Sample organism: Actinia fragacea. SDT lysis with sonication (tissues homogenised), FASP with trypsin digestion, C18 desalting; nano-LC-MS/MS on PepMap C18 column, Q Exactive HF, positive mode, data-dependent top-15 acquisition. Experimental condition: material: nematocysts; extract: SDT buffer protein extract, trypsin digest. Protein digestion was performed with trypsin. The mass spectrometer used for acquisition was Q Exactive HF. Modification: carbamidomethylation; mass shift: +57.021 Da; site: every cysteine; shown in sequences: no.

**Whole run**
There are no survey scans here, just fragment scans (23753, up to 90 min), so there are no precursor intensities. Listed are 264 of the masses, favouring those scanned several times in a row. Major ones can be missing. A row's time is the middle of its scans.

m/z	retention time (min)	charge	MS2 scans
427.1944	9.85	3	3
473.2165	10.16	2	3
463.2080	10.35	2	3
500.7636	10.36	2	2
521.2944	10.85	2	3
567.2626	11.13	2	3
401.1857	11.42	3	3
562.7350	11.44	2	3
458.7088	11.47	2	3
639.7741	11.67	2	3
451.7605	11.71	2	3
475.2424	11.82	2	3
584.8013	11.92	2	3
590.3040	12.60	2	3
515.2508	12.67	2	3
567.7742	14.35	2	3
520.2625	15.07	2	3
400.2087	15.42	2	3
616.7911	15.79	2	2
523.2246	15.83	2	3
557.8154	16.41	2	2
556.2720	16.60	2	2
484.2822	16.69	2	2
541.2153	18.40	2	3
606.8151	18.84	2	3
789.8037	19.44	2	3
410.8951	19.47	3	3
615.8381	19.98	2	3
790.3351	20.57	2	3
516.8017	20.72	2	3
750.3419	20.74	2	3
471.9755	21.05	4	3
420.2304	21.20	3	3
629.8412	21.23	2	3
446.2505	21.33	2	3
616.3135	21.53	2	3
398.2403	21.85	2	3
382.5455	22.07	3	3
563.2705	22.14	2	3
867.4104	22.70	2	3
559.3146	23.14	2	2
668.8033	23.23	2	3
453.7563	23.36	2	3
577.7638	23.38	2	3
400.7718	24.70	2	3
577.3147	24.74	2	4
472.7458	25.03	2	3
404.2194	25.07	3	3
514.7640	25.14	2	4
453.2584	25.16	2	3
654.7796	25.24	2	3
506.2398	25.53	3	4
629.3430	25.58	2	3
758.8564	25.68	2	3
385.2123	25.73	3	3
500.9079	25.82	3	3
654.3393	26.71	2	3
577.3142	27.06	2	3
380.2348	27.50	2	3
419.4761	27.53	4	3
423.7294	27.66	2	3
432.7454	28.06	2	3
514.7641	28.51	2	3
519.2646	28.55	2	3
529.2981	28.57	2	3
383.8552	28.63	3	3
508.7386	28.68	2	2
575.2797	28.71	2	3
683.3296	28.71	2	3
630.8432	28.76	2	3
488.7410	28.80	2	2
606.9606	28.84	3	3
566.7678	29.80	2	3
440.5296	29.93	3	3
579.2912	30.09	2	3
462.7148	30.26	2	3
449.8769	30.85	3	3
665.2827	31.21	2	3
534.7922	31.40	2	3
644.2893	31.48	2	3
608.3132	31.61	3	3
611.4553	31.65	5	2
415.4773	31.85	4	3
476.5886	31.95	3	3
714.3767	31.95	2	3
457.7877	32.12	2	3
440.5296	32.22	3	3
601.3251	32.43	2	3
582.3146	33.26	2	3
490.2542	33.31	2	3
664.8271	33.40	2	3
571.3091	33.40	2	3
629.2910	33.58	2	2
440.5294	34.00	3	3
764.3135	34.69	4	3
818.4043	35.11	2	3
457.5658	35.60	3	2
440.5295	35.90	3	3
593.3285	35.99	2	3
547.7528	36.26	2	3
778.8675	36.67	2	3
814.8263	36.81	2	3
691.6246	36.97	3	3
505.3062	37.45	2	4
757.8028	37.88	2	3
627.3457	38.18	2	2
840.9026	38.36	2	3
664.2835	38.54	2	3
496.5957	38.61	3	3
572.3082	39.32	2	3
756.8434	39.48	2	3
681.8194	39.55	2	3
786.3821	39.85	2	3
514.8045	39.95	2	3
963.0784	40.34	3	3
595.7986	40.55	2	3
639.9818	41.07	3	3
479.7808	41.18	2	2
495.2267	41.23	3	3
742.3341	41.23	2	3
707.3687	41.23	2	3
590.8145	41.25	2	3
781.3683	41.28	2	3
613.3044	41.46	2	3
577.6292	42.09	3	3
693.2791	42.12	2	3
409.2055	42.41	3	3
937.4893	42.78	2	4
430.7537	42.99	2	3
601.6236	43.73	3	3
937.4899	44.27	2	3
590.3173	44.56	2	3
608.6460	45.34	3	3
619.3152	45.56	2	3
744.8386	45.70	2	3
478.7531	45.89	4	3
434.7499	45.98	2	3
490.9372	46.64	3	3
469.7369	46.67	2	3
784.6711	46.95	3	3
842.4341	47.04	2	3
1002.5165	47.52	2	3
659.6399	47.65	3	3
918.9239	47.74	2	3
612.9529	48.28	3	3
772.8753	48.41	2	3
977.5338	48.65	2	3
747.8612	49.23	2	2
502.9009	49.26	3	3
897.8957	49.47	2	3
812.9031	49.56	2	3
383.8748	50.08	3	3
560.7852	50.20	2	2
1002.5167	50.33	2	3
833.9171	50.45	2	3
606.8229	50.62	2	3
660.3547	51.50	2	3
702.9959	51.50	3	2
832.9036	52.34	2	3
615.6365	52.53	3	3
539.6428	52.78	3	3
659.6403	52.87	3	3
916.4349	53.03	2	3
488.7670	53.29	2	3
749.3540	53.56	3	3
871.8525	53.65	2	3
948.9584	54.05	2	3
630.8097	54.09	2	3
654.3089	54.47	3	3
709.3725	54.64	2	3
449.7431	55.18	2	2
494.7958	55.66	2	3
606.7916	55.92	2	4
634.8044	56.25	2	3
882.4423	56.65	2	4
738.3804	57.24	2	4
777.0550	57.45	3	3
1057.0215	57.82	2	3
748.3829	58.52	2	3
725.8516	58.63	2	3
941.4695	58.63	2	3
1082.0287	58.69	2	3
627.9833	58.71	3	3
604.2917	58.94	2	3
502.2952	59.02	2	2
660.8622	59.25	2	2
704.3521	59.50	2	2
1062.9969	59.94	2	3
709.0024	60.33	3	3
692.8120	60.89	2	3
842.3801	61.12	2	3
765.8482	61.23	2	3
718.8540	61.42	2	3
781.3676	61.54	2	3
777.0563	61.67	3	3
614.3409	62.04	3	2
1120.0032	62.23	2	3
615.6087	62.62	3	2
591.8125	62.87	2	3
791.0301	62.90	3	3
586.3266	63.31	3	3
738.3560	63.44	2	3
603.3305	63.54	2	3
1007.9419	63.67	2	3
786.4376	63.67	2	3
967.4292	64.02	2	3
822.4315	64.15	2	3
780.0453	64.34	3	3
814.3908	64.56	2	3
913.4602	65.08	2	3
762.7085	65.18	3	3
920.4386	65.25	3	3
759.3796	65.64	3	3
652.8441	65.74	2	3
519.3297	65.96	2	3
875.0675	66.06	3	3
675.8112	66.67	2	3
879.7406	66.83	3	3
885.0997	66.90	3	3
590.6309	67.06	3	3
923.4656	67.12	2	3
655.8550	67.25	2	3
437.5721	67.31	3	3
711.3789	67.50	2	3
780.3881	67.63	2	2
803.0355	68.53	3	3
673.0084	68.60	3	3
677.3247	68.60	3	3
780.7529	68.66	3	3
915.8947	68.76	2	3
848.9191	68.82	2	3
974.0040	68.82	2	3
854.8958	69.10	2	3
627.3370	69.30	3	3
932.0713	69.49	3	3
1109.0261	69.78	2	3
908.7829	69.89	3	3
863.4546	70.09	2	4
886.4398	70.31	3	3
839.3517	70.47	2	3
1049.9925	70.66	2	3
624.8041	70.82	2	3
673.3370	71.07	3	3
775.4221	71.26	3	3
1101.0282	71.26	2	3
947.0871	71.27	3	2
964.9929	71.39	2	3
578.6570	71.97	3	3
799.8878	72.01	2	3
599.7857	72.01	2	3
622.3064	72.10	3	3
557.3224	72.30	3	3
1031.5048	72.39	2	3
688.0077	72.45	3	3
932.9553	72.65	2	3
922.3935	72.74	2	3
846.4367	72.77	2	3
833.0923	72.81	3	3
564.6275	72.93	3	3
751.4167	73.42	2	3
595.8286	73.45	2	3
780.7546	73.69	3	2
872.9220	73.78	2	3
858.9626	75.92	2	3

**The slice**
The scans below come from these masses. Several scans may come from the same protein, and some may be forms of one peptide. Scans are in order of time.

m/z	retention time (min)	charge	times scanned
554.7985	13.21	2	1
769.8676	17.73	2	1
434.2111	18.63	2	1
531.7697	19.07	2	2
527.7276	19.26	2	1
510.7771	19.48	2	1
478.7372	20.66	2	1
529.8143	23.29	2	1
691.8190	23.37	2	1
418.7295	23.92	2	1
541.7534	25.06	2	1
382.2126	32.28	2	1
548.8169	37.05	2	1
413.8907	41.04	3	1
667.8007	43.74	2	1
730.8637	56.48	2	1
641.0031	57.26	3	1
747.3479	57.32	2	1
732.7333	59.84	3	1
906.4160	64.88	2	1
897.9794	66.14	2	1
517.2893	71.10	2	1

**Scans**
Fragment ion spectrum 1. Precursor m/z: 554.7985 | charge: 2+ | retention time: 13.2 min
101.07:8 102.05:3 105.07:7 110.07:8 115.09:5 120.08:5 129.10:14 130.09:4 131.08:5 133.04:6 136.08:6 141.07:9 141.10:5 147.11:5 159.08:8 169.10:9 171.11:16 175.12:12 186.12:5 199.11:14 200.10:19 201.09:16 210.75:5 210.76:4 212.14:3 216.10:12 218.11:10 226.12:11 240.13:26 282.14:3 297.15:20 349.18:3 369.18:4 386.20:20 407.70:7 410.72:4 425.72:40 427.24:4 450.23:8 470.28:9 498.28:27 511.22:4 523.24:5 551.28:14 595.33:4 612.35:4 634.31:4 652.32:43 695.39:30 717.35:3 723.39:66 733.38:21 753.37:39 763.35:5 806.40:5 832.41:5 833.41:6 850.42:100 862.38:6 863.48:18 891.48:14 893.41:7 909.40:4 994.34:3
Best candidate: RGAAAAPQPAQA - 99%
Peak assignments:
101.07  imm(Q)
200.10  y2-H2O
201.09  y2-NH3
218.11  y2
240.13  internal AAP
297.15  internal APQ
369.18  y4-NH3
386.20  y4
410.72  b9++
427.24  b5
470.28  a6
498.28  b6
595.33  b7
695.39  a8
723.39  b8
863.48  a10
891.48  b10

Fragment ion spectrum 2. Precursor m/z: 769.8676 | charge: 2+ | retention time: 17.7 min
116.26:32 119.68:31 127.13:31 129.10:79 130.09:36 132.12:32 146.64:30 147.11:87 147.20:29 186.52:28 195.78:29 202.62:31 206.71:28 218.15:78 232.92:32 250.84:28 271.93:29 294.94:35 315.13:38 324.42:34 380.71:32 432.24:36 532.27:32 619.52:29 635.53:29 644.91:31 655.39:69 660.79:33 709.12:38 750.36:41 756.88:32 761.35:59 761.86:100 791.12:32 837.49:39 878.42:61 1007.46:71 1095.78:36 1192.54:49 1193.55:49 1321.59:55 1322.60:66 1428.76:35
Best candidate: RFQNGFQEGQEAK - 99%
Peak assignments:
129.10  y1-H2O
130.09  y1-NH3
147.11  y1
218.15  y2
315.13  internal QEG
432.24  b3
532.27  y5
750.36  b6
761.35  prec-NH3++
761.86  prec-NH3++ isotope
878.42  b7
1007.46  b8
1192.54  b10
1193.55  b10 isotope
1321.59  b11
1322.60  b11 isotope

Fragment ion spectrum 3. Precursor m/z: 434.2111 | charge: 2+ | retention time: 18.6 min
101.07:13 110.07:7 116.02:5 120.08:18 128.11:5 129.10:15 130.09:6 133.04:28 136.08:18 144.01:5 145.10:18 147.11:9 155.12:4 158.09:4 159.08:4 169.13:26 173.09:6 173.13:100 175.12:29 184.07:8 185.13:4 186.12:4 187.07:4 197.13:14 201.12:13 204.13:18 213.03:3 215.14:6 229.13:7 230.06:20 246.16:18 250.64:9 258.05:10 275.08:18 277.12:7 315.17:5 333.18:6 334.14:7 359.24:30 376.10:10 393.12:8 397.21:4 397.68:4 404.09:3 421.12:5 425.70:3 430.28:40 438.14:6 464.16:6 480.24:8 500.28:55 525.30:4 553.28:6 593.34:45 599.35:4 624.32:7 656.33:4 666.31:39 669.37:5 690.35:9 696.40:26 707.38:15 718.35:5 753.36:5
Best candidate: CNYAIAR - 99%
Peak assignments:
133.04  a1
136.08  imm(Y)
158.09  y1-NH3
175.12  y1
229.13  y2-NH3
246.16  y2
258.05  b2-NH3
275.08  b2
359.24  y3
421.12  b3-NH3
425.70  prec-NH3++
430.28  y4
438.14  b3
593.34  y5
690.35  y6-NH3
707.38  y6

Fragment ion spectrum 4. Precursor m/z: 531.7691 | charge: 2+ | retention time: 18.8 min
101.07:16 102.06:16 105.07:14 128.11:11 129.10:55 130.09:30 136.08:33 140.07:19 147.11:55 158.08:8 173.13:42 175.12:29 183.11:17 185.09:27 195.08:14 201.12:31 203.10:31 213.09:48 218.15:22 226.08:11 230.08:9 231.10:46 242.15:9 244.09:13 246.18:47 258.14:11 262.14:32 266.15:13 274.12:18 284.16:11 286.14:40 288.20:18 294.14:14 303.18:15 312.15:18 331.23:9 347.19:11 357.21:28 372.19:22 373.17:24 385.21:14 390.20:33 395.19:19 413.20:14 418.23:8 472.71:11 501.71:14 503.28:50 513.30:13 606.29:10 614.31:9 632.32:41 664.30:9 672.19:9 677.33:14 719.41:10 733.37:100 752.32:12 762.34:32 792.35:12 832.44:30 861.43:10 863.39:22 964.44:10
Best candidate: ETVTEIQDK - 99%
Peak assignments:
101.07  imm(Q)
102.06  a1
129.10  y1-H2O
130.09  y1-NH3
147.11  y1
203.10  a2
213.09  b2-H2O
231.10  b2
242.15  internal IQ
244.09  internal QD
262.14  y2
312.15  b3-H2O
372.19  y3-H2O
373.17  y3-NH3
390.20  y3
413.20  b4-H2O
503.28  y4
614.31  y5-H2O
632.32  y5
733.37  y6
832.44  y7
Looks chimeric with: VTAQEMADAK [z=2] - b2 201.12, y2 218.15, y6 664.30, y7 792.35, y8 863.39, y9 964.44

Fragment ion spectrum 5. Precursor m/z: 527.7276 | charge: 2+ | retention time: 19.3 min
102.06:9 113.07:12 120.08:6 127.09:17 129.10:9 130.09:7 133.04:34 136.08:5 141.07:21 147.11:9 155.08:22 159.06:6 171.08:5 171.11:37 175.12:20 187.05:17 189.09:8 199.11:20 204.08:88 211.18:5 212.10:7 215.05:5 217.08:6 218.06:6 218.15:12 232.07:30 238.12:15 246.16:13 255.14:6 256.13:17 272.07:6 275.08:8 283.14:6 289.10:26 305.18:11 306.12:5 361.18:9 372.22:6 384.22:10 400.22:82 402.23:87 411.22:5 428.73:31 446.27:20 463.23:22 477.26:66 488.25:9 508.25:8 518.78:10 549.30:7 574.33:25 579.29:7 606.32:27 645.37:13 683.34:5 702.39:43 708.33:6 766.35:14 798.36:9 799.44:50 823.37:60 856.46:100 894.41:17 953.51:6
Best candidate: CAGCGFPSAK - 99%
Peak assignments:
120.08  imm(F)
129.10  y1-H2O
130.09  y1-NH3
133.04  a1
147.11  y1
204.08  a2
218.15  y2
232.07  b2
275.08  internal GCG
289.10  b3
305.18  y3
384.22  y4-H2O
402.23  y4
549.30  y5
606.32  y6
766.35  y7
823.37  y8
894.41  y9
Looks chimeric with: TPGPGAQSALR [z=2] - y1 175.12, b2 199.11, b3 256.13, y4 446.27, y5 574.33, y6 645.37, y7 702.39, y8 799.44, y9 856.46, y10 953.51

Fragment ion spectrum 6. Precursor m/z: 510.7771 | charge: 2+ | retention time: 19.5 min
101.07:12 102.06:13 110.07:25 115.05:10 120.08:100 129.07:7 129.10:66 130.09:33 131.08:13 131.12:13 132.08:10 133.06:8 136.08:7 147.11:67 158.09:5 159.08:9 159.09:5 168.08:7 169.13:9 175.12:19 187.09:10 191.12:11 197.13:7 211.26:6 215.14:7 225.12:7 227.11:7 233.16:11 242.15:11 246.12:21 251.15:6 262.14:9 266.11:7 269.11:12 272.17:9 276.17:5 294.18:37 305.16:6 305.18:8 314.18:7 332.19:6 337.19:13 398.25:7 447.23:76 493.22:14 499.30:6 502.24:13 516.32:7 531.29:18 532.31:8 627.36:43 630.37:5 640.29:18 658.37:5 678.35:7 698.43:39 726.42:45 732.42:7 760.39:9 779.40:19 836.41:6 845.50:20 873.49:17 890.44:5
Best candidate: LQTFAQNAK - 98%
Peak assignments:
101.07  imm(Q)
120.08  imm(F)
129.10  y1-H2O
130.09  y1-NH3
147.11  y1
225.12  b2-NH3
242.15  b2
314.18  y3-H2O
332.19  y3
531.29  y5
678.35  y6
779.40  y7
890.44  y8-NH3
Looks chimeric with: RLQTQVFK [z=2] - y2 294.18, b3 398.25, b4 499.30, b5 627.36, b6 726.42, b7 873.49

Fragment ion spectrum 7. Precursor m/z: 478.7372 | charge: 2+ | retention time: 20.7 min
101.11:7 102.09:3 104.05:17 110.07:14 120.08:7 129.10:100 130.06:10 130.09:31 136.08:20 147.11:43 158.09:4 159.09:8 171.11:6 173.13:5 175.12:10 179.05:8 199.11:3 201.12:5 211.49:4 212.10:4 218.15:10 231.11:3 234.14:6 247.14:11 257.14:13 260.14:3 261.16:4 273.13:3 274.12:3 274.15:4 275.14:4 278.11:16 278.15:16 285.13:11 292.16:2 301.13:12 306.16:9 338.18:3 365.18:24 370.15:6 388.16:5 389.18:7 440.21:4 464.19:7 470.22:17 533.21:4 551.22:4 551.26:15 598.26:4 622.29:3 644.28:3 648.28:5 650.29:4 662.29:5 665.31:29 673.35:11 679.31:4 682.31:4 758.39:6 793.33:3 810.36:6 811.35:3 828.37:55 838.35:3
Best candidate: KYNWSMK - 99%
Peak assignments:
101.11  a1
104.05  imm(M)
129.10  y1-H2O
130.09  y1-NH3
136.08  imm(Y)
147.11  y1
159.09  imm(W)
260.14  y2-H2O
273.13  internal NW-CO
274.12  internal WS
274.15  b2-H2O
275.14  b2-NH3
278.11  internal YN
278.15  y2
292.16  b2
301.13  internal NW
365.18  y3
370.15  internal NWS-H2O
388.16  internal NWS
389.18  b3-NH3
464.19  internal YNW
470.22  prec-NH3++
551.22  internal YNWS
551.26  y4
648.28  y5-NH3
662.29  b5-NH3
665.31  y5
679.31  b5
793.33  b6-NH3
810.36  b6
828.37  y6

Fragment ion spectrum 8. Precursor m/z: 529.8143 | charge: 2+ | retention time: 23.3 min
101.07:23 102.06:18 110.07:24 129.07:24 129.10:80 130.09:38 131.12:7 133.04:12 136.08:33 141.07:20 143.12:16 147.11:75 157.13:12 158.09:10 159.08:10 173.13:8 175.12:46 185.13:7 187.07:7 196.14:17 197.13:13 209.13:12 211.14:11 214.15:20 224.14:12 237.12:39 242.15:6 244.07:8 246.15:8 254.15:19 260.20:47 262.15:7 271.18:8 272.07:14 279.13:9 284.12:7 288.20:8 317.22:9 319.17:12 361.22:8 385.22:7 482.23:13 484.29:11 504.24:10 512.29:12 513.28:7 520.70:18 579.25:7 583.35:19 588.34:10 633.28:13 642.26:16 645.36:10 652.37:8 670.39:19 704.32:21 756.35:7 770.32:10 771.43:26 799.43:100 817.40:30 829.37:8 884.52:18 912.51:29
Best candidate: RVEVVSELK - 99%
Peak assignments:
102.06  imm(E)
129.10  y1-H2O
130.09  y1-NH3
147.11  y1
260.20  y2
385.22  b3
484.29  b4
583.35  b5
652.37  b6-H2O
670.39  b6
771.43  a7
799.43  b7
884.52  a8
912.51  b8

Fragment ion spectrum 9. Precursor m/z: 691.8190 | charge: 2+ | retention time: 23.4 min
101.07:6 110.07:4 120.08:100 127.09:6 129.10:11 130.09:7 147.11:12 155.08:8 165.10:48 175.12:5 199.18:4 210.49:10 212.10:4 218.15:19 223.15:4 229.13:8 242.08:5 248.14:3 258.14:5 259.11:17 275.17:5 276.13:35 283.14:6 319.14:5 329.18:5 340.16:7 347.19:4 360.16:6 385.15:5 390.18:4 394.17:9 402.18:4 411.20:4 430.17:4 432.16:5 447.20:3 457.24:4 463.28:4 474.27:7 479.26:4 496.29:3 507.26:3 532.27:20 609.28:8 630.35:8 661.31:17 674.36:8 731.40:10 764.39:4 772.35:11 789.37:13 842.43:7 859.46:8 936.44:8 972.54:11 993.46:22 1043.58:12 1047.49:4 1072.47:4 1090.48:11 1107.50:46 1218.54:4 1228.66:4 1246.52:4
Relative to scan 2, the neutral mass is about 156.10 Da lighter. Shared peaks include that scan's y1, y2 and y5. Moved by the same mass: scan 2's b3 to 276.13 (b2 here).
Best candidate: FQNGFQEGQEAK - 99%
Peak assignments:
101.07  imm(Q)
120.08  imm(F)
129.10  y1-H2O
130.09  y1-NH3
147.11  y1
218.15  y2
248.14  a2
259.11  b2-NH3
276.13  b2
319.14  internal NGF
329.18  y3-H2O
347.19  y3
390.18  b3
430.17  b4-NH3
447.20  b4
457.24  y4-H2O
532.27  y5
609.28  y11-H2O++
661.31  y6
772.35  y7-NH3
789.37  y7
936.44  y8
993.46  y9
1090.48  y10-NH3
1107.50  y10
Looks chimeric with: GPGQALQTGVAQQK [z=2] - b2 155.08, b3 212.10, y2 275.17, b4 340.16, b5 411.20, y4 474.27, y6 630.35, y7 731.40, y8 859.46, y9 972.54, y10 1043.58, y12 1228.66

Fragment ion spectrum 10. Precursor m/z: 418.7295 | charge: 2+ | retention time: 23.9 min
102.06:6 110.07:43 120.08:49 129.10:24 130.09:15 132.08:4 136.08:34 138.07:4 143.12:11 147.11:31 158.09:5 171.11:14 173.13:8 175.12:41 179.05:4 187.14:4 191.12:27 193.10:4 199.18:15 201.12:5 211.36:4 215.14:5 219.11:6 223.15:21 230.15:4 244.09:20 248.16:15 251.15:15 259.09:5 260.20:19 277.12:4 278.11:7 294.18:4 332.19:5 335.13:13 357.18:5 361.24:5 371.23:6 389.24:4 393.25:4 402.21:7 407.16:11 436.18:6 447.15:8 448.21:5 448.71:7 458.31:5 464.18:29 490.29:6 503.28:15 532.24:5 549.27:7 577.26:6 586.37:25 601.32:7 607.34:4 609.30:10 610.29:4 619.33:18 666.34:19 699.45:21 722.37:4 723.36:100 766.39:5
Best candidate: IGYNEIK - 95%
Peak assignments:
102.06  imm(E)
129.10  y1-H2O
130.09  y1-NH3
136.08  imm(Y)
143.12  a2
147.11  y1
171.11  b2
260.20  y2
335.13  internal GYN
357.18  internal NEI
371.23  y3-H2O
389.24  y3
407.16  internal YNE
464.18  internal GYNE
503.28  y4
549.27  a5
577.26  b5
666.34  y5
723.36  y6

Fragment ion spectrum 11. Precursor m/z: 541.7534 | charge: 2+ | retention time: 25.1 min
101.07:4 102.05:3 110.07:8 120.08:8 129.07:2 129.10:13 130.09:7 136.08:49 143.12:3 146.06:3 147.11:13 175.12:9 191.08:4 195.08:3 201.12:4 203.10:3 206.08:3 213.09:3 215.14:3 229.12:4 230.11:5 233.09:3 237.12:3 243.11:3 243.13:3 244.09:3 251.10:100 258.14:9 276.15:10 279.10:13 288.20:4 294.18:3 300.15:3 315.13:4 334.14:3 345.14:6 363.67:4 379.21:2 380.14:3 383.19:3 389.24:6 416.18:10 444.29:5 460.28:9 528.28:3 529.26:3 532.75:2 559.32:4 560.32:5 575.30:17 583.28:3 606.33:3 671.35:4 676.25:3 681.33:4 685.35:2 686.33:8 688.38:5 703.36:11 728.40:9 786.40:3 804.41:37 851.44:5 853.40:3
Best candidate: DYTQDAIEK - 99%
Peak assignments:
101.07  imm(Q)
102.05  imm(E)
129.10  y1-H2O
130.09  y1-NH3
136.08  imm(Y)
147.11  y1
215.14  internal IE-CO
230.11  internal TQ
243.13  internal IE
244.09  internal QD
251.10  a2
258.14  y2-H2O
276.15  y2
279.10  b2
300.15  internal DAI
315.13  internal QDA
345.14  internal TQD
380.14  b3
389.24  y3
416.18  internal TQDA
460.28  y4
532.75  prec-H2O++
575.30  y5
676.25  b6-H2O
685.35  y6-H2O
686.33  y6-NH3
703.36  y6
786.40  y7-H2O
804.41  y7

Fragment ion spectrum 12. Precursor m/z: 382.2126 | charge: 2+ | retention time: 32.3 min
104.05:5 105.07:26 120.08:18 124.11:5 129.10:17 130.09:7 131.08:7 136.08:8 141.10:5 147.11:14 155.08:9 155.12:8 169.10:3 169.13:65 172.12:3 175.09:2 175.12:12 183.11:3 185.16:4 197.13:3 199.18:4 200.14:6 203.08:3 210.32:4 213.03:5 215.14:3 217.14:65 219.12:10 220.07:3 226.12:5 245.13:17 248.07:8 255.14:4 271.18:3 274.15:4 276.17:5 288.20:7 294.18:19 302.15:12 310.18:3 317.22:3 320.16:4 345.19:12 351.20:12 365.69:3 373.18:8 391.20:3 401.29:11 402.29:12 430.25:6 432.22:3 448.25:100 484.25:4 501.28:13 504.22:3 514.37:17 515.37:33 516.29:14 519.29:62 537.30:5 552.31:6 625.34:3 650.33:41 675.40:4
Best candidate: IMAPGFK - 99%
Peak assignments:
104.05  imm(M)
120.08  imm(F)
129.10  y1-H2O
130.09  y1-NH3
141.10  internal AP-CO
147.11  y1
155.08  internal PG
169.10  internal AP
175.09  internal MA-CO
203.08  internal MA
217.14  a2
226.12  internal APG
245.13  b2
276.17  y2-H2O
294.18  y2
302.15  internal PGF
351.20  y3
373.18  internal APGF
430.25  y4-H2O
448.25  y4
519.29  y5
650.33  y6

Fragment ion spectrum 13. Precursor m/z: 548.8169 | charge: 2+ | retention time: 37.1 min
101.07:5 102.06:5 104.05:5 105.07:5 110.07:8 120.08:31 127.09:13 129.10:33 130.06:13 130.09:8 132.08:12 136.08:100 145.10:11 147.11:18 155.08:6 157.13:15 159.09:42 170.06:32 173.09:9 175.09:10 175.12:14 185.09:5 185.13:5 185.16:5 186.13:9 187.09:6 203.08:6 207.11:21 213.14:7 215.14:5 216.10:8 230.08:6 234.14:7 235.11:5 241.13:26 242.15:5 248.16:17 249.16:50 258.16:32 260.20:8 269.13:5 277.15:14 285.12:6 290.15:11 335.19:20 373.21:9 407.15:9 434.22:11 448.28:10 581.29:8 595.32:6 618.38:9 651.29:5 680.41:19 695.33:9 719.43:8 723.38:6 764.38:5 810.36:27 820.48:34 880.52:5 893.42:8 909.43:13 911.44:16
Best candidate: YLTTAVITSK - 99%
Peak assignments:
129.10  y1-H2O
130.09  y1-NH3
136.08  imm(Y)
147.11  y1
234.14  y2
249.16  a2
277.15  b2
335.19  y3
373.21  internal TTAV
448.28  y4
618.38  y6
719.43  y7
820.48  y8
Looks chimeric with: WVDNFGETK [z=2] - y2 248.16, y4 434.22, y5 581.29, y6 695.33, y7 810.36, y8 909.43

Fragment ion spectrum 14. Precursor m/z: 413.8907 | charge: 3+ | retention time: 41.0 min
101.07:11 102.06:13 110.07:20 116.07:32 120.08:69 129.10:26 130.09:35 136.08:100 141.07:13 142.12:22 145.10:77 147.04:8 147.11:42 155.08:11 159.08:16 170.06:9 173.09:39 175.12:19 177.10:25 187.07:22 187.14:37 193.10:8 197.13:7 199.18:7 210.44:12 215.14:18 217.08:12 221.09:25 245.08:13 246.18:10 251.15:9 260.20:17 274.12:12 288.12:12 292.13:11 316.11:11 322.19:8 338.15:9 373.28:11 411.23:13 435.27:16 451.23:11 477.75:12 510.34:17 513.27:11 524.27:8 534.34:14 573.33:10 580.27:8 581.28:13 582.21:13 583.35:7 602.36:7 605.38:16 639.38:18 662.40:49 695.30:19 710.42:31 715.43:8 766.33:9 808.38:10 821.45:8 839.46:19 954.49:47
Best candidate: ITADEAEHLLK - 99%
Peak assignments:
102.06  imm(E)
110.07  imm(H)
129.10  y1-H2O
130.09  y1-NH3
147.11  y1
187.14  y3++
197.13  b2-H2O
215.14  b2
260.20  y2
288.12  internal TAD
316.11  internal ADE
338.15  internal AEH
373.28  y3
411.23  y7-H2O++
451.23  internal AEHL
477.75  y8++
510.34  y4
513.27  y9++
639.38  y5
710.42  y6
821.45  y7-H2O
839.46  y7
954.49  y8

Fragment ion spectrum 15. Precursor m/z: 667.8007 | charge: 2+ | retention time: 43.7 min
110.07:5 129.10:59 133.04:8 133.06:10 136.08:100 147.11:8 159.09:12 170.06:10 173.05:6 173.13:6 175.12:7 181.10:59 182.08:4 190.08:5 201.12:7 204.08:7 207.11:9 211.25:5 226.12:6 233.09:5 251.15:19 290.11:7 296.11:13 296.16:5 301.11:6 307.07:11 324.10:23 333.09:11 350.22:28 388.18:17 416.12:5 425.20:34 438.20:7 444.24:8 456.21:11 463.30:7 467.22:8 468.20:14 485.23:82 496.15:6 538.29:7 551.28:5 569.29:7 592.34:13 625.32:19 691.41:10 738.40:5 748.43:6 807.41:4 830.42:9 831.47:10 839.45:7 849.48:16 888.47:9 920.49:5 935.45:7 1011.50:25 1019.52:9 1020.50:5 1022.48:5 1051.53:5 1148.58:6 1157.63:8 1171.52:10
Best candidate: YCGDTISIKDY - 99%
Peak assignments:
133.04  imm(C(cam))
136.08  imm(Y)
182.08  y1
296.11  a2
324.10  b2
333.09  internal CGD
425.20  y3
444.24  internal SIKD
496.15  b4
538.29  y4
625.32  y5
738.40  y6
839.45  y7
1011.50  y9
1171.52  y10

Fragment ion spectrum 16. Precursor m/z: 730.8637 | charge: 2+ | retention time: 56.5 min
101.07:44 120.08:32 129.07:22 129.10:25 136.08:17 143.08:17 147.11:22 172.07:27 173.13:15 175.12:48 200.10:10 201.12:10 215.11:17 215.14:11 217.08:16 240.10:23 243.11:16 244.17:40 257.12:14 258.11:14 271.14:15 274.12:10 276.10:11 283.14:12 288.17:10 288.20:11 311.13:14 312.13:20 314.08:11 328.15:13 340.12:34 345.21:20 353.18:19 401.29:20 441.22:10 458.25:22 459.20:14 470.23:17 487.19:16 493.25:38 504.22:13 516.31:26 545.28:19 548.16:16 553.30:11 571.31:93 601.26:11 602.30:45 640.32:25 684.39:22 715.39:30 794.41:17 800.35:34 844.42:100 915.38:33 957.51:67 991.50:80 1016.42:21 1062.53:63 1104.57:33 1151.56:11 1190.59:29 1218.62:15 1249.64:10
Best candidate: GGGANFLCLPETPK - 99%
Peak assignments:
120.08  imm(F)
129.10  y1-H2O
147.11  y1
172.07  b3
215.11  a4
243.11  b4
244.17  y2
328.15  internal PET
340.12  b5-NH3
345.21  y3
487.19  b6-NH3
504.22  b6
553.30  y5-H2O
571.31  y5
684.39  y6
844.42  y7
957.51  y8
1104.57  y9
1218.62  y10

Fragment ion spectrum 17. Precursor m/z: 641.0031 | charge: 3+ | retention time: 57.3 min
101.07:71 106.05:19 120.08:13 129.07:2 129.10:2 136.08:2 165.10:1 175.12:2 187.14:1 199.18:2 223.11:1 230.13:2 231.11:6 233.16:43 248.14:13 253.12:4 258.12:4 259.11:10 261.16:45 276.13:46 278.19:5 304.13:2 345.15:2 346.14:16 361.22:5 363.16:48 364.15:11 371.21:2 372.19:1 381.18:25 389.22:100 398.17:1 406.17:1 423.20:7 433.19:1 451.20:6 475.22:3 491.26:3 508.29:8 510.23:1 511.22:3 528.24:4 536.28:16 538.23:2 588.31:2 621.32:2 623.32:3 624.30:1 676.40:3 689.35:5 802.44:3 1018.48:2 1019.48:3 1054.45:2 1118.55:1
Best candidate: unassigned

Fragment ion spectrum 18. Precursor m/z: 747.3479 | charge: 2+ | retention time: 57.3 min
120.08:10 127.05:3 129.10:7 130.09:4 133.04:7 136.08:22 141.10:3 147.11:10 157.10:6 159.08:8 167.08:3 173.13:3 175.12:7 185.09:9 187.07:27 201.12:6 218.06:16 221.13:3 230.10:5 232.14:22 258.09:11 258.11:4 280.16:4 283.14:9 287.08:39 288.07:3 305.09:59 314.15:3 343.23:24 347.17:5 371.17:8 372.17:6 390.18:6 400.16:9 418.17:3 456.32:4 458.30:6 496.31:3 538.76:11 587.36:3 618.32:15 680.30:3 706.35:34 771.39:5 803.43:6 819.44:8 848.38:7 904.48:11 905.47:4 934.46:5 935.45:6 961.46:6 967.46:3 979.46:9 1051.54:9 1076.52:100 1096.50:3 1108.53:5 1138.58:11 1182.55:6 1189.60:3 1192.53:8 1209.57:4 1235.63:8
Best candidate: CGSLPCLPYVDGR - 99%
Peak assignments:
133.04  a1
136.08  imm(Y)
173.13  internal SL-CO
175.12  y1
201.12  internal SL
218.06  b2
230.10  internal PC-CO
232.14  y2
258.09  internal PC
287.08  b3-H2O
305.09  b3
347.17  y3
371.17  internal LPC
390.18  a4
400.16  b4-H2O
418.17  b4
538.76  y9++
706.35  y6
819.44  y7
961.46  y8-H2O
979.46  y8
1076.52  y9
1189.60  y10
Looks chimeric with: GEAPSFTSEMLPVK [z=2] - y1 147.11, b2 187.07, b3 258.11, y3 343.23, y4 456.32, y5 587.36, y7 803.43, y8 904.48, y9 1051.54, y10 1138.58, y11 1235.63

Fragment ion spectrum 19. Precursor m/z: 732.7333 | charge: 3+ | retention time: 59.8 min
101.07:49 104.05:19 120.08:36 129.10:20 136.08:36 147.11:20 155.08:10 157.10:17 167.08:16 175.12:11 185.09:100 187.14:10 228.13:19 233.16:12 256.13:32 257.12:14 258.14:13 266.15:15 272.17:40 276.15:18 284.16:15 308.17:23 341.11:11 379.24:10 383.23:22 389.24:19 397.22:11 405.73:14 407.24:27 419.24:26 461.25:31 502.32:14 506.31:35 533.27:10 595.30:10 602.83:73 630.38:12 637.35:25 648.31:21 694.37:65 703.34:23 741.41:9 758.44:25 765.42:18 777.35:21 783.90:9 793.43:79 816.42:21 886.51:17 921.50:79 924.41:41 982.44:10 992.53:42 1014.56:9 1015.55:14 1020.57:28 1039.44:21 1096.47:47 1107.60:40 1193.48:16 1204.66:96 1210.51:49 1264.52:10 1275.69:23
Best candidate: LGHVVMGVQAPSVYQQIIEK - 99%
Peak assignments:
101.07  imm(Q)
104.05  imm(M)
129.10  y1-H2O
136.08  imm(Y)
147.11  y1
157.10  internal GV
167.08  internal PS-H2O
185.09  internal PS
228.13  internal VQ
256.13  internal APS
257.12  internal QQ
258.14  y2-H2O
266.15  internal PSV-H2O
276.15  y2
284.16  internal PSV
308.17  b3
379.24  a4
389.24  y3
397.22  b8++
407.24  b4
461.25  b9++
502.32  y4
506.31  b5
533.27  internal YQQI
602.83  y10++
630.38  y5
637.35  b6
694.37  b7
703.34  internal PSVYQQ
741.41  y6-NH3
758.44  y6
783.90  b15++
793.43  b8
921.50  b9
992.53  b10
1020.57  y8
1107.60  y9
1204.66  y10
1275.69  b13

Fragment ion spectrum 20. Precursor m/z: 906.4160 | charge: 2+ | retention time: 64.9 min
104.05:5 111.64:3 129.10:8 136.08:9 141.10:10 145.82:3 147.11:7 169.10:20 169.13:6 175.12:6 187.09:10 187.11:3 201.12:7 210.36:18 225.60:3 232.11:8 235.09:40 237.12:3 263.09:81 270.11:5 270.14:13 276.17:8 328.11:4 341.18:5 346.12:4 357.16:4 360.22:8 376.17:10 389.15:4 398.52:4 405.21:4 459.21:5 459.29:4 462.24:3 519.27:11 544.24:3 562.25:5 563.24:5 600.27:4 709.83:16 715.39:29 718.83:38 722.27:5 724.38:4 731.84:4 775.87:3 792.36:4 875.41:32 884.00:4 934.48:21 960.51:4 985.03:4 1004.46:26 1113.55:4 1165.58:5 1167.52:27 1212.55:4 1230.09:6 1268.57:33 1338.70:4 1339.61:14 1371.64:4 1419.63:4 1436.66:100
Best candidate: MMIPATYECPVGWTR - 99%
Peak assignments:
104.05  imm(M)
136.08  imm(Y)
141.10  internal PA-CO
169.10  internal PA
175.12  y1
235.09  a2
263.09  b2
270.14  internal PAT
276.17  y2
357.16  internal CPV
376.17  b3
462.24  y3
519.27  y4
562.25  internal PATYE
709.83  y12-H2O++
715.39  y6
718.83  y12++
722.27  internal PATYEC
875.41  y7
1004.46  y8
1167.52  y9
1268.57  y10
1339.61  y11
1419.63  y12-NH3
1436.66  y12

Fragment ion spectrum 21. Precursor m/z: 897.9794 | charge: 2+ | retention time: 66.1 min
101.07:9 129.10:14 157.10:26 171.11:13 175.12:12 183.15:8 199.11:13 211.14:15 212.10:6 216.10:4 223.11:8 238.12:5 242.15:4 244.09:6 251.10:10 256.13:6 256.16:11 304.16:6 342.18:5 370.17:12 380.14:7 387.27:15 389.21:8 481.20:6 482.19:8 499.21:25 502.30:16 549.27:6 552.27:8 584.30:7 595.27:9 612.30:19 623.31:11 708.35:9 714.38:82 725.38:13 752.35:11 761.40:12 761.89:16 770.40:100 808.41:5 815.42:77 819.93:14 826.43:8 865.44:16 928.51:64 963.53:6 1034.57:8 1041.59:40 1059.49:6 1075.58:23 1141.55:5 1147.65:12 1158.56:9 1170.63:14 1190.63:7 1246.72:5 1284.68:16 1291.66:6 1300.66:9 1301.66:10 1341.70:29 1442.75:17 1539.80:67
Best candidate: GVVPTGNELLTPDDIVR - 99%
Peak assignments:
129.10  a2
157.10  b2
171.11  internal PT-CO
175.12  y1
199.11  internal PT
216.10  internal NE-CO
238.12  internal PTG-H2O
244.09  internal NE
256.13  internal PTG
256.16  b3
370.17  internal PTGN
387.27  y3
499.21  internal PTGNE
502.30  y4
612.30  internal PTGNEL
714.38  y6
761.40  y14-H2O++
761.89  y14-NH3++
770.40  y14++
815.42  y7
819.93  y15++
928.51  y8
1041.59  y9
1170.63  y10
1284.68  y11
1341.70  y12
1442.75  y13
1539.80  y14
Looks chimeric with: EKTGGTLEDQVIQTNPILEAYGNAK [z=3] - y4 389.21, y5 552.27, y6 623.31, y7 752.35, y8 865.44, b10 1059.49, y10 1075.58, b11 1158.56

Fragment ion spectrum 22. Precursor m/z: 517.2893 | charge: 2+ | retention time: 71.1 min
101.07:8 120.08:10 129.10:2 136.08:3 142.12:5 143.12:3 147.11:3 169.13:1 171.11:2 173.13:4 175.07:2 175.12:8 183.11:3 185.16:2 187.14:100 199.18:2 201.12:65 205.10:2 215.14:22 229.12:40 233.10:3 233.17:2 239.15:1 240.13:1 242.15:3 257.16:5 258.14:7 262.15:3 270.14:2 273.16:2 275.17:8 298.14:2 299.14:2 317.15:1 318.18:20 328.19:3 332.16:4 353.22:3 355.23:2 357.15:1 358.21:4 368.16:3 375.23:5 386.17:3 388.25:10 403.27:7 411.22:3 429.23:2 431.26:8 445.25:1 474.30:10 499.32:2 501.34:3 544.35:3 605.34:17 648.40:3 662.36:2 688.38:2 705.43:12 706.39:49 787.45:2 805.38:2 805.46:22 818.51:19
Best candidate: DLVTMVLSR - 99%
Peak assignments:
175.12  y1
201.12  a2
205.10  internal TM-CO
229.12  b2
233.10  internal TM
262.15  y2
328.19  b3
332.16  internal VTM
358.21  y3-NH3
375.23  y3
411.22  b4-H2O
429.23  b4
445.25  internal LVTM
474.30  y4
605.34  y5
688.38  y6-H2O
706.39  y6
787.45  y7-H2O
805.46  y7

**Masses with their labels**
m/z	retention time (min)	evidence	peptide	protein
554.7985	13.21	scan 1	RGAAAAPQPAQA	Ribosomal protein L37 (A0A6P8I926)
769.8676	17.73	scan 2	RFQNGFQEGQEAK	Ribosomal protein L37 (A0A6P8I926)
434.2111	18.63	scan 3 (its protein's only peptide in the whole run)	CNYAIAR	Uncharacterized protein LOC116296995 (A0A6P8I8J6) (rests on one peptide)
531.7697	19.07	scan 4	ETVTEIQDK	Glycogen [starch] synthase (A0A6P8H1C4)
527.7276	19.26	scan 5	CAGCGFPSAK	Ribosomal protein L37 (A0A6P8I926)
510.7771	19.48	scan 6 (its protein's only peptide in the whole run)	LQTFAQNAK	guanidinoacetate N-methyltransferase (A0A6P8I2M7) (rests on one peptide)
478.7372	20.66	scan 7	KYNWSMK	Ribosomal protein L37 (A0A6P8I926)
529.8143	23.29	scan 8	RVEVVSELK	Eukaryotic translation initiation factor 3 subunit E (A0A6P8I350)
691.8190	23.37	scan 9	FQNGFQEGQEAK	Ribosomal protein L37 (A0A6P8I926)
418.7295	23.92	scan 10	IGYNEIK	Enoyl-CoA delta isomerase 1, mitochondrial (A0A6P8HUE9)
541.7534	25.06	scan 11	DYTQDAIEK	Enoyl-CoA delta isomerase 1, mitochondrial (A0A6P8HUE9)
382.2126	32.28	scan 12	IMAPGFK	Enoyl-CoA delta isomerase 1, mitochondrial (A0A6P8HUE9)
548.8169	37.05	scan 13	YLTTAVITSK	Eukaryotic translation initiation factor 3 subunit E (A0A6P8I350)
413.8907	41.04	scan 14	ITADEAEHLLK	Glycogen [starch] synthase (A0A6P8H1C4)
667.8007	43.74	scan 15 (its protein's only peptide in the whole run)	YCGDTISIKDY	Uncharacterized protein LOC116308740 (A0A6P8JFH8) (rests on one peptide)
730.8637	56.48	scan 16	GGGANFLCLPETPK	Short-chain collagen C4-like (A0A6P8ISP9)
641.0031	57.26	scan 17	unknown	-
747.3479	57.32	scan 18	CGSLPCLPYVDGR	Short-chain collagen C4-like (A0A6P8ISP9)
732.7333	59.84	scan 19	LGHVVMGVQAPSVYQQIIEK	Eukaryotic translation initiation factor 3 subunit E (A0A6P8I350)
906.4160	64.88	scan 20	MMIPATYECPVGWTR	Short-chain collagen C4-like (A0A6P8ISP9)
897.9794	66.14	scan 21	GVVPTGNELLTPDDIVR	Glycogen [starch] synthase (A0A6P8H1C4)
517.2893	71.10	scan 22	DLVTMVLSR	AP complex subunit sigma (A0A6P8HVN3)

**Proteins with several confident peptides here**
- Scans 1, 2, 5, 7 and 9: 5 peptides of Ribosomal protein L37 (LOC116297128, A0A6P8I926, Actinia tenebrosa). These scans cover residues 34-43, 46-52, 73-85 and 90-101 of its 101 residues.
- Scans 4, 14 and 21: 3 peptides of Glycogen [starch] synthase (LOC116286757, A0A6P8H1C4, Actinia tenebrosa). These scans cover residues 251-261, 381-389 and 401-417 of its 660 residues.
- Scans 8, 13 and 19: 3 peptides of Eukaryotic translation initiation factor 3 subunit E (LOC116297784, A0A6P8I350, Actinia tenebrosa). These scans cover residues 75-83, 257-266 and 386-405 of its 446 residues.
- Scans 10, 11 and 12: 3 peptides of Enoyl-CoA delta isomerase 1, mitochondrial (LOC116295374, A0A6P8HUE9, Actinia tenebrosa). These scans cover residues 160-173 and 277-285 of its 304 residues.
- Scans 16, 18 and 20: 3 peptides of Short-chain collagen C4-like (LOC116304598, A0A6P8ISP9, Actinia tenebrosa). These scans cover residues 129-142, 193-207 and 254-266 of its 275 residues.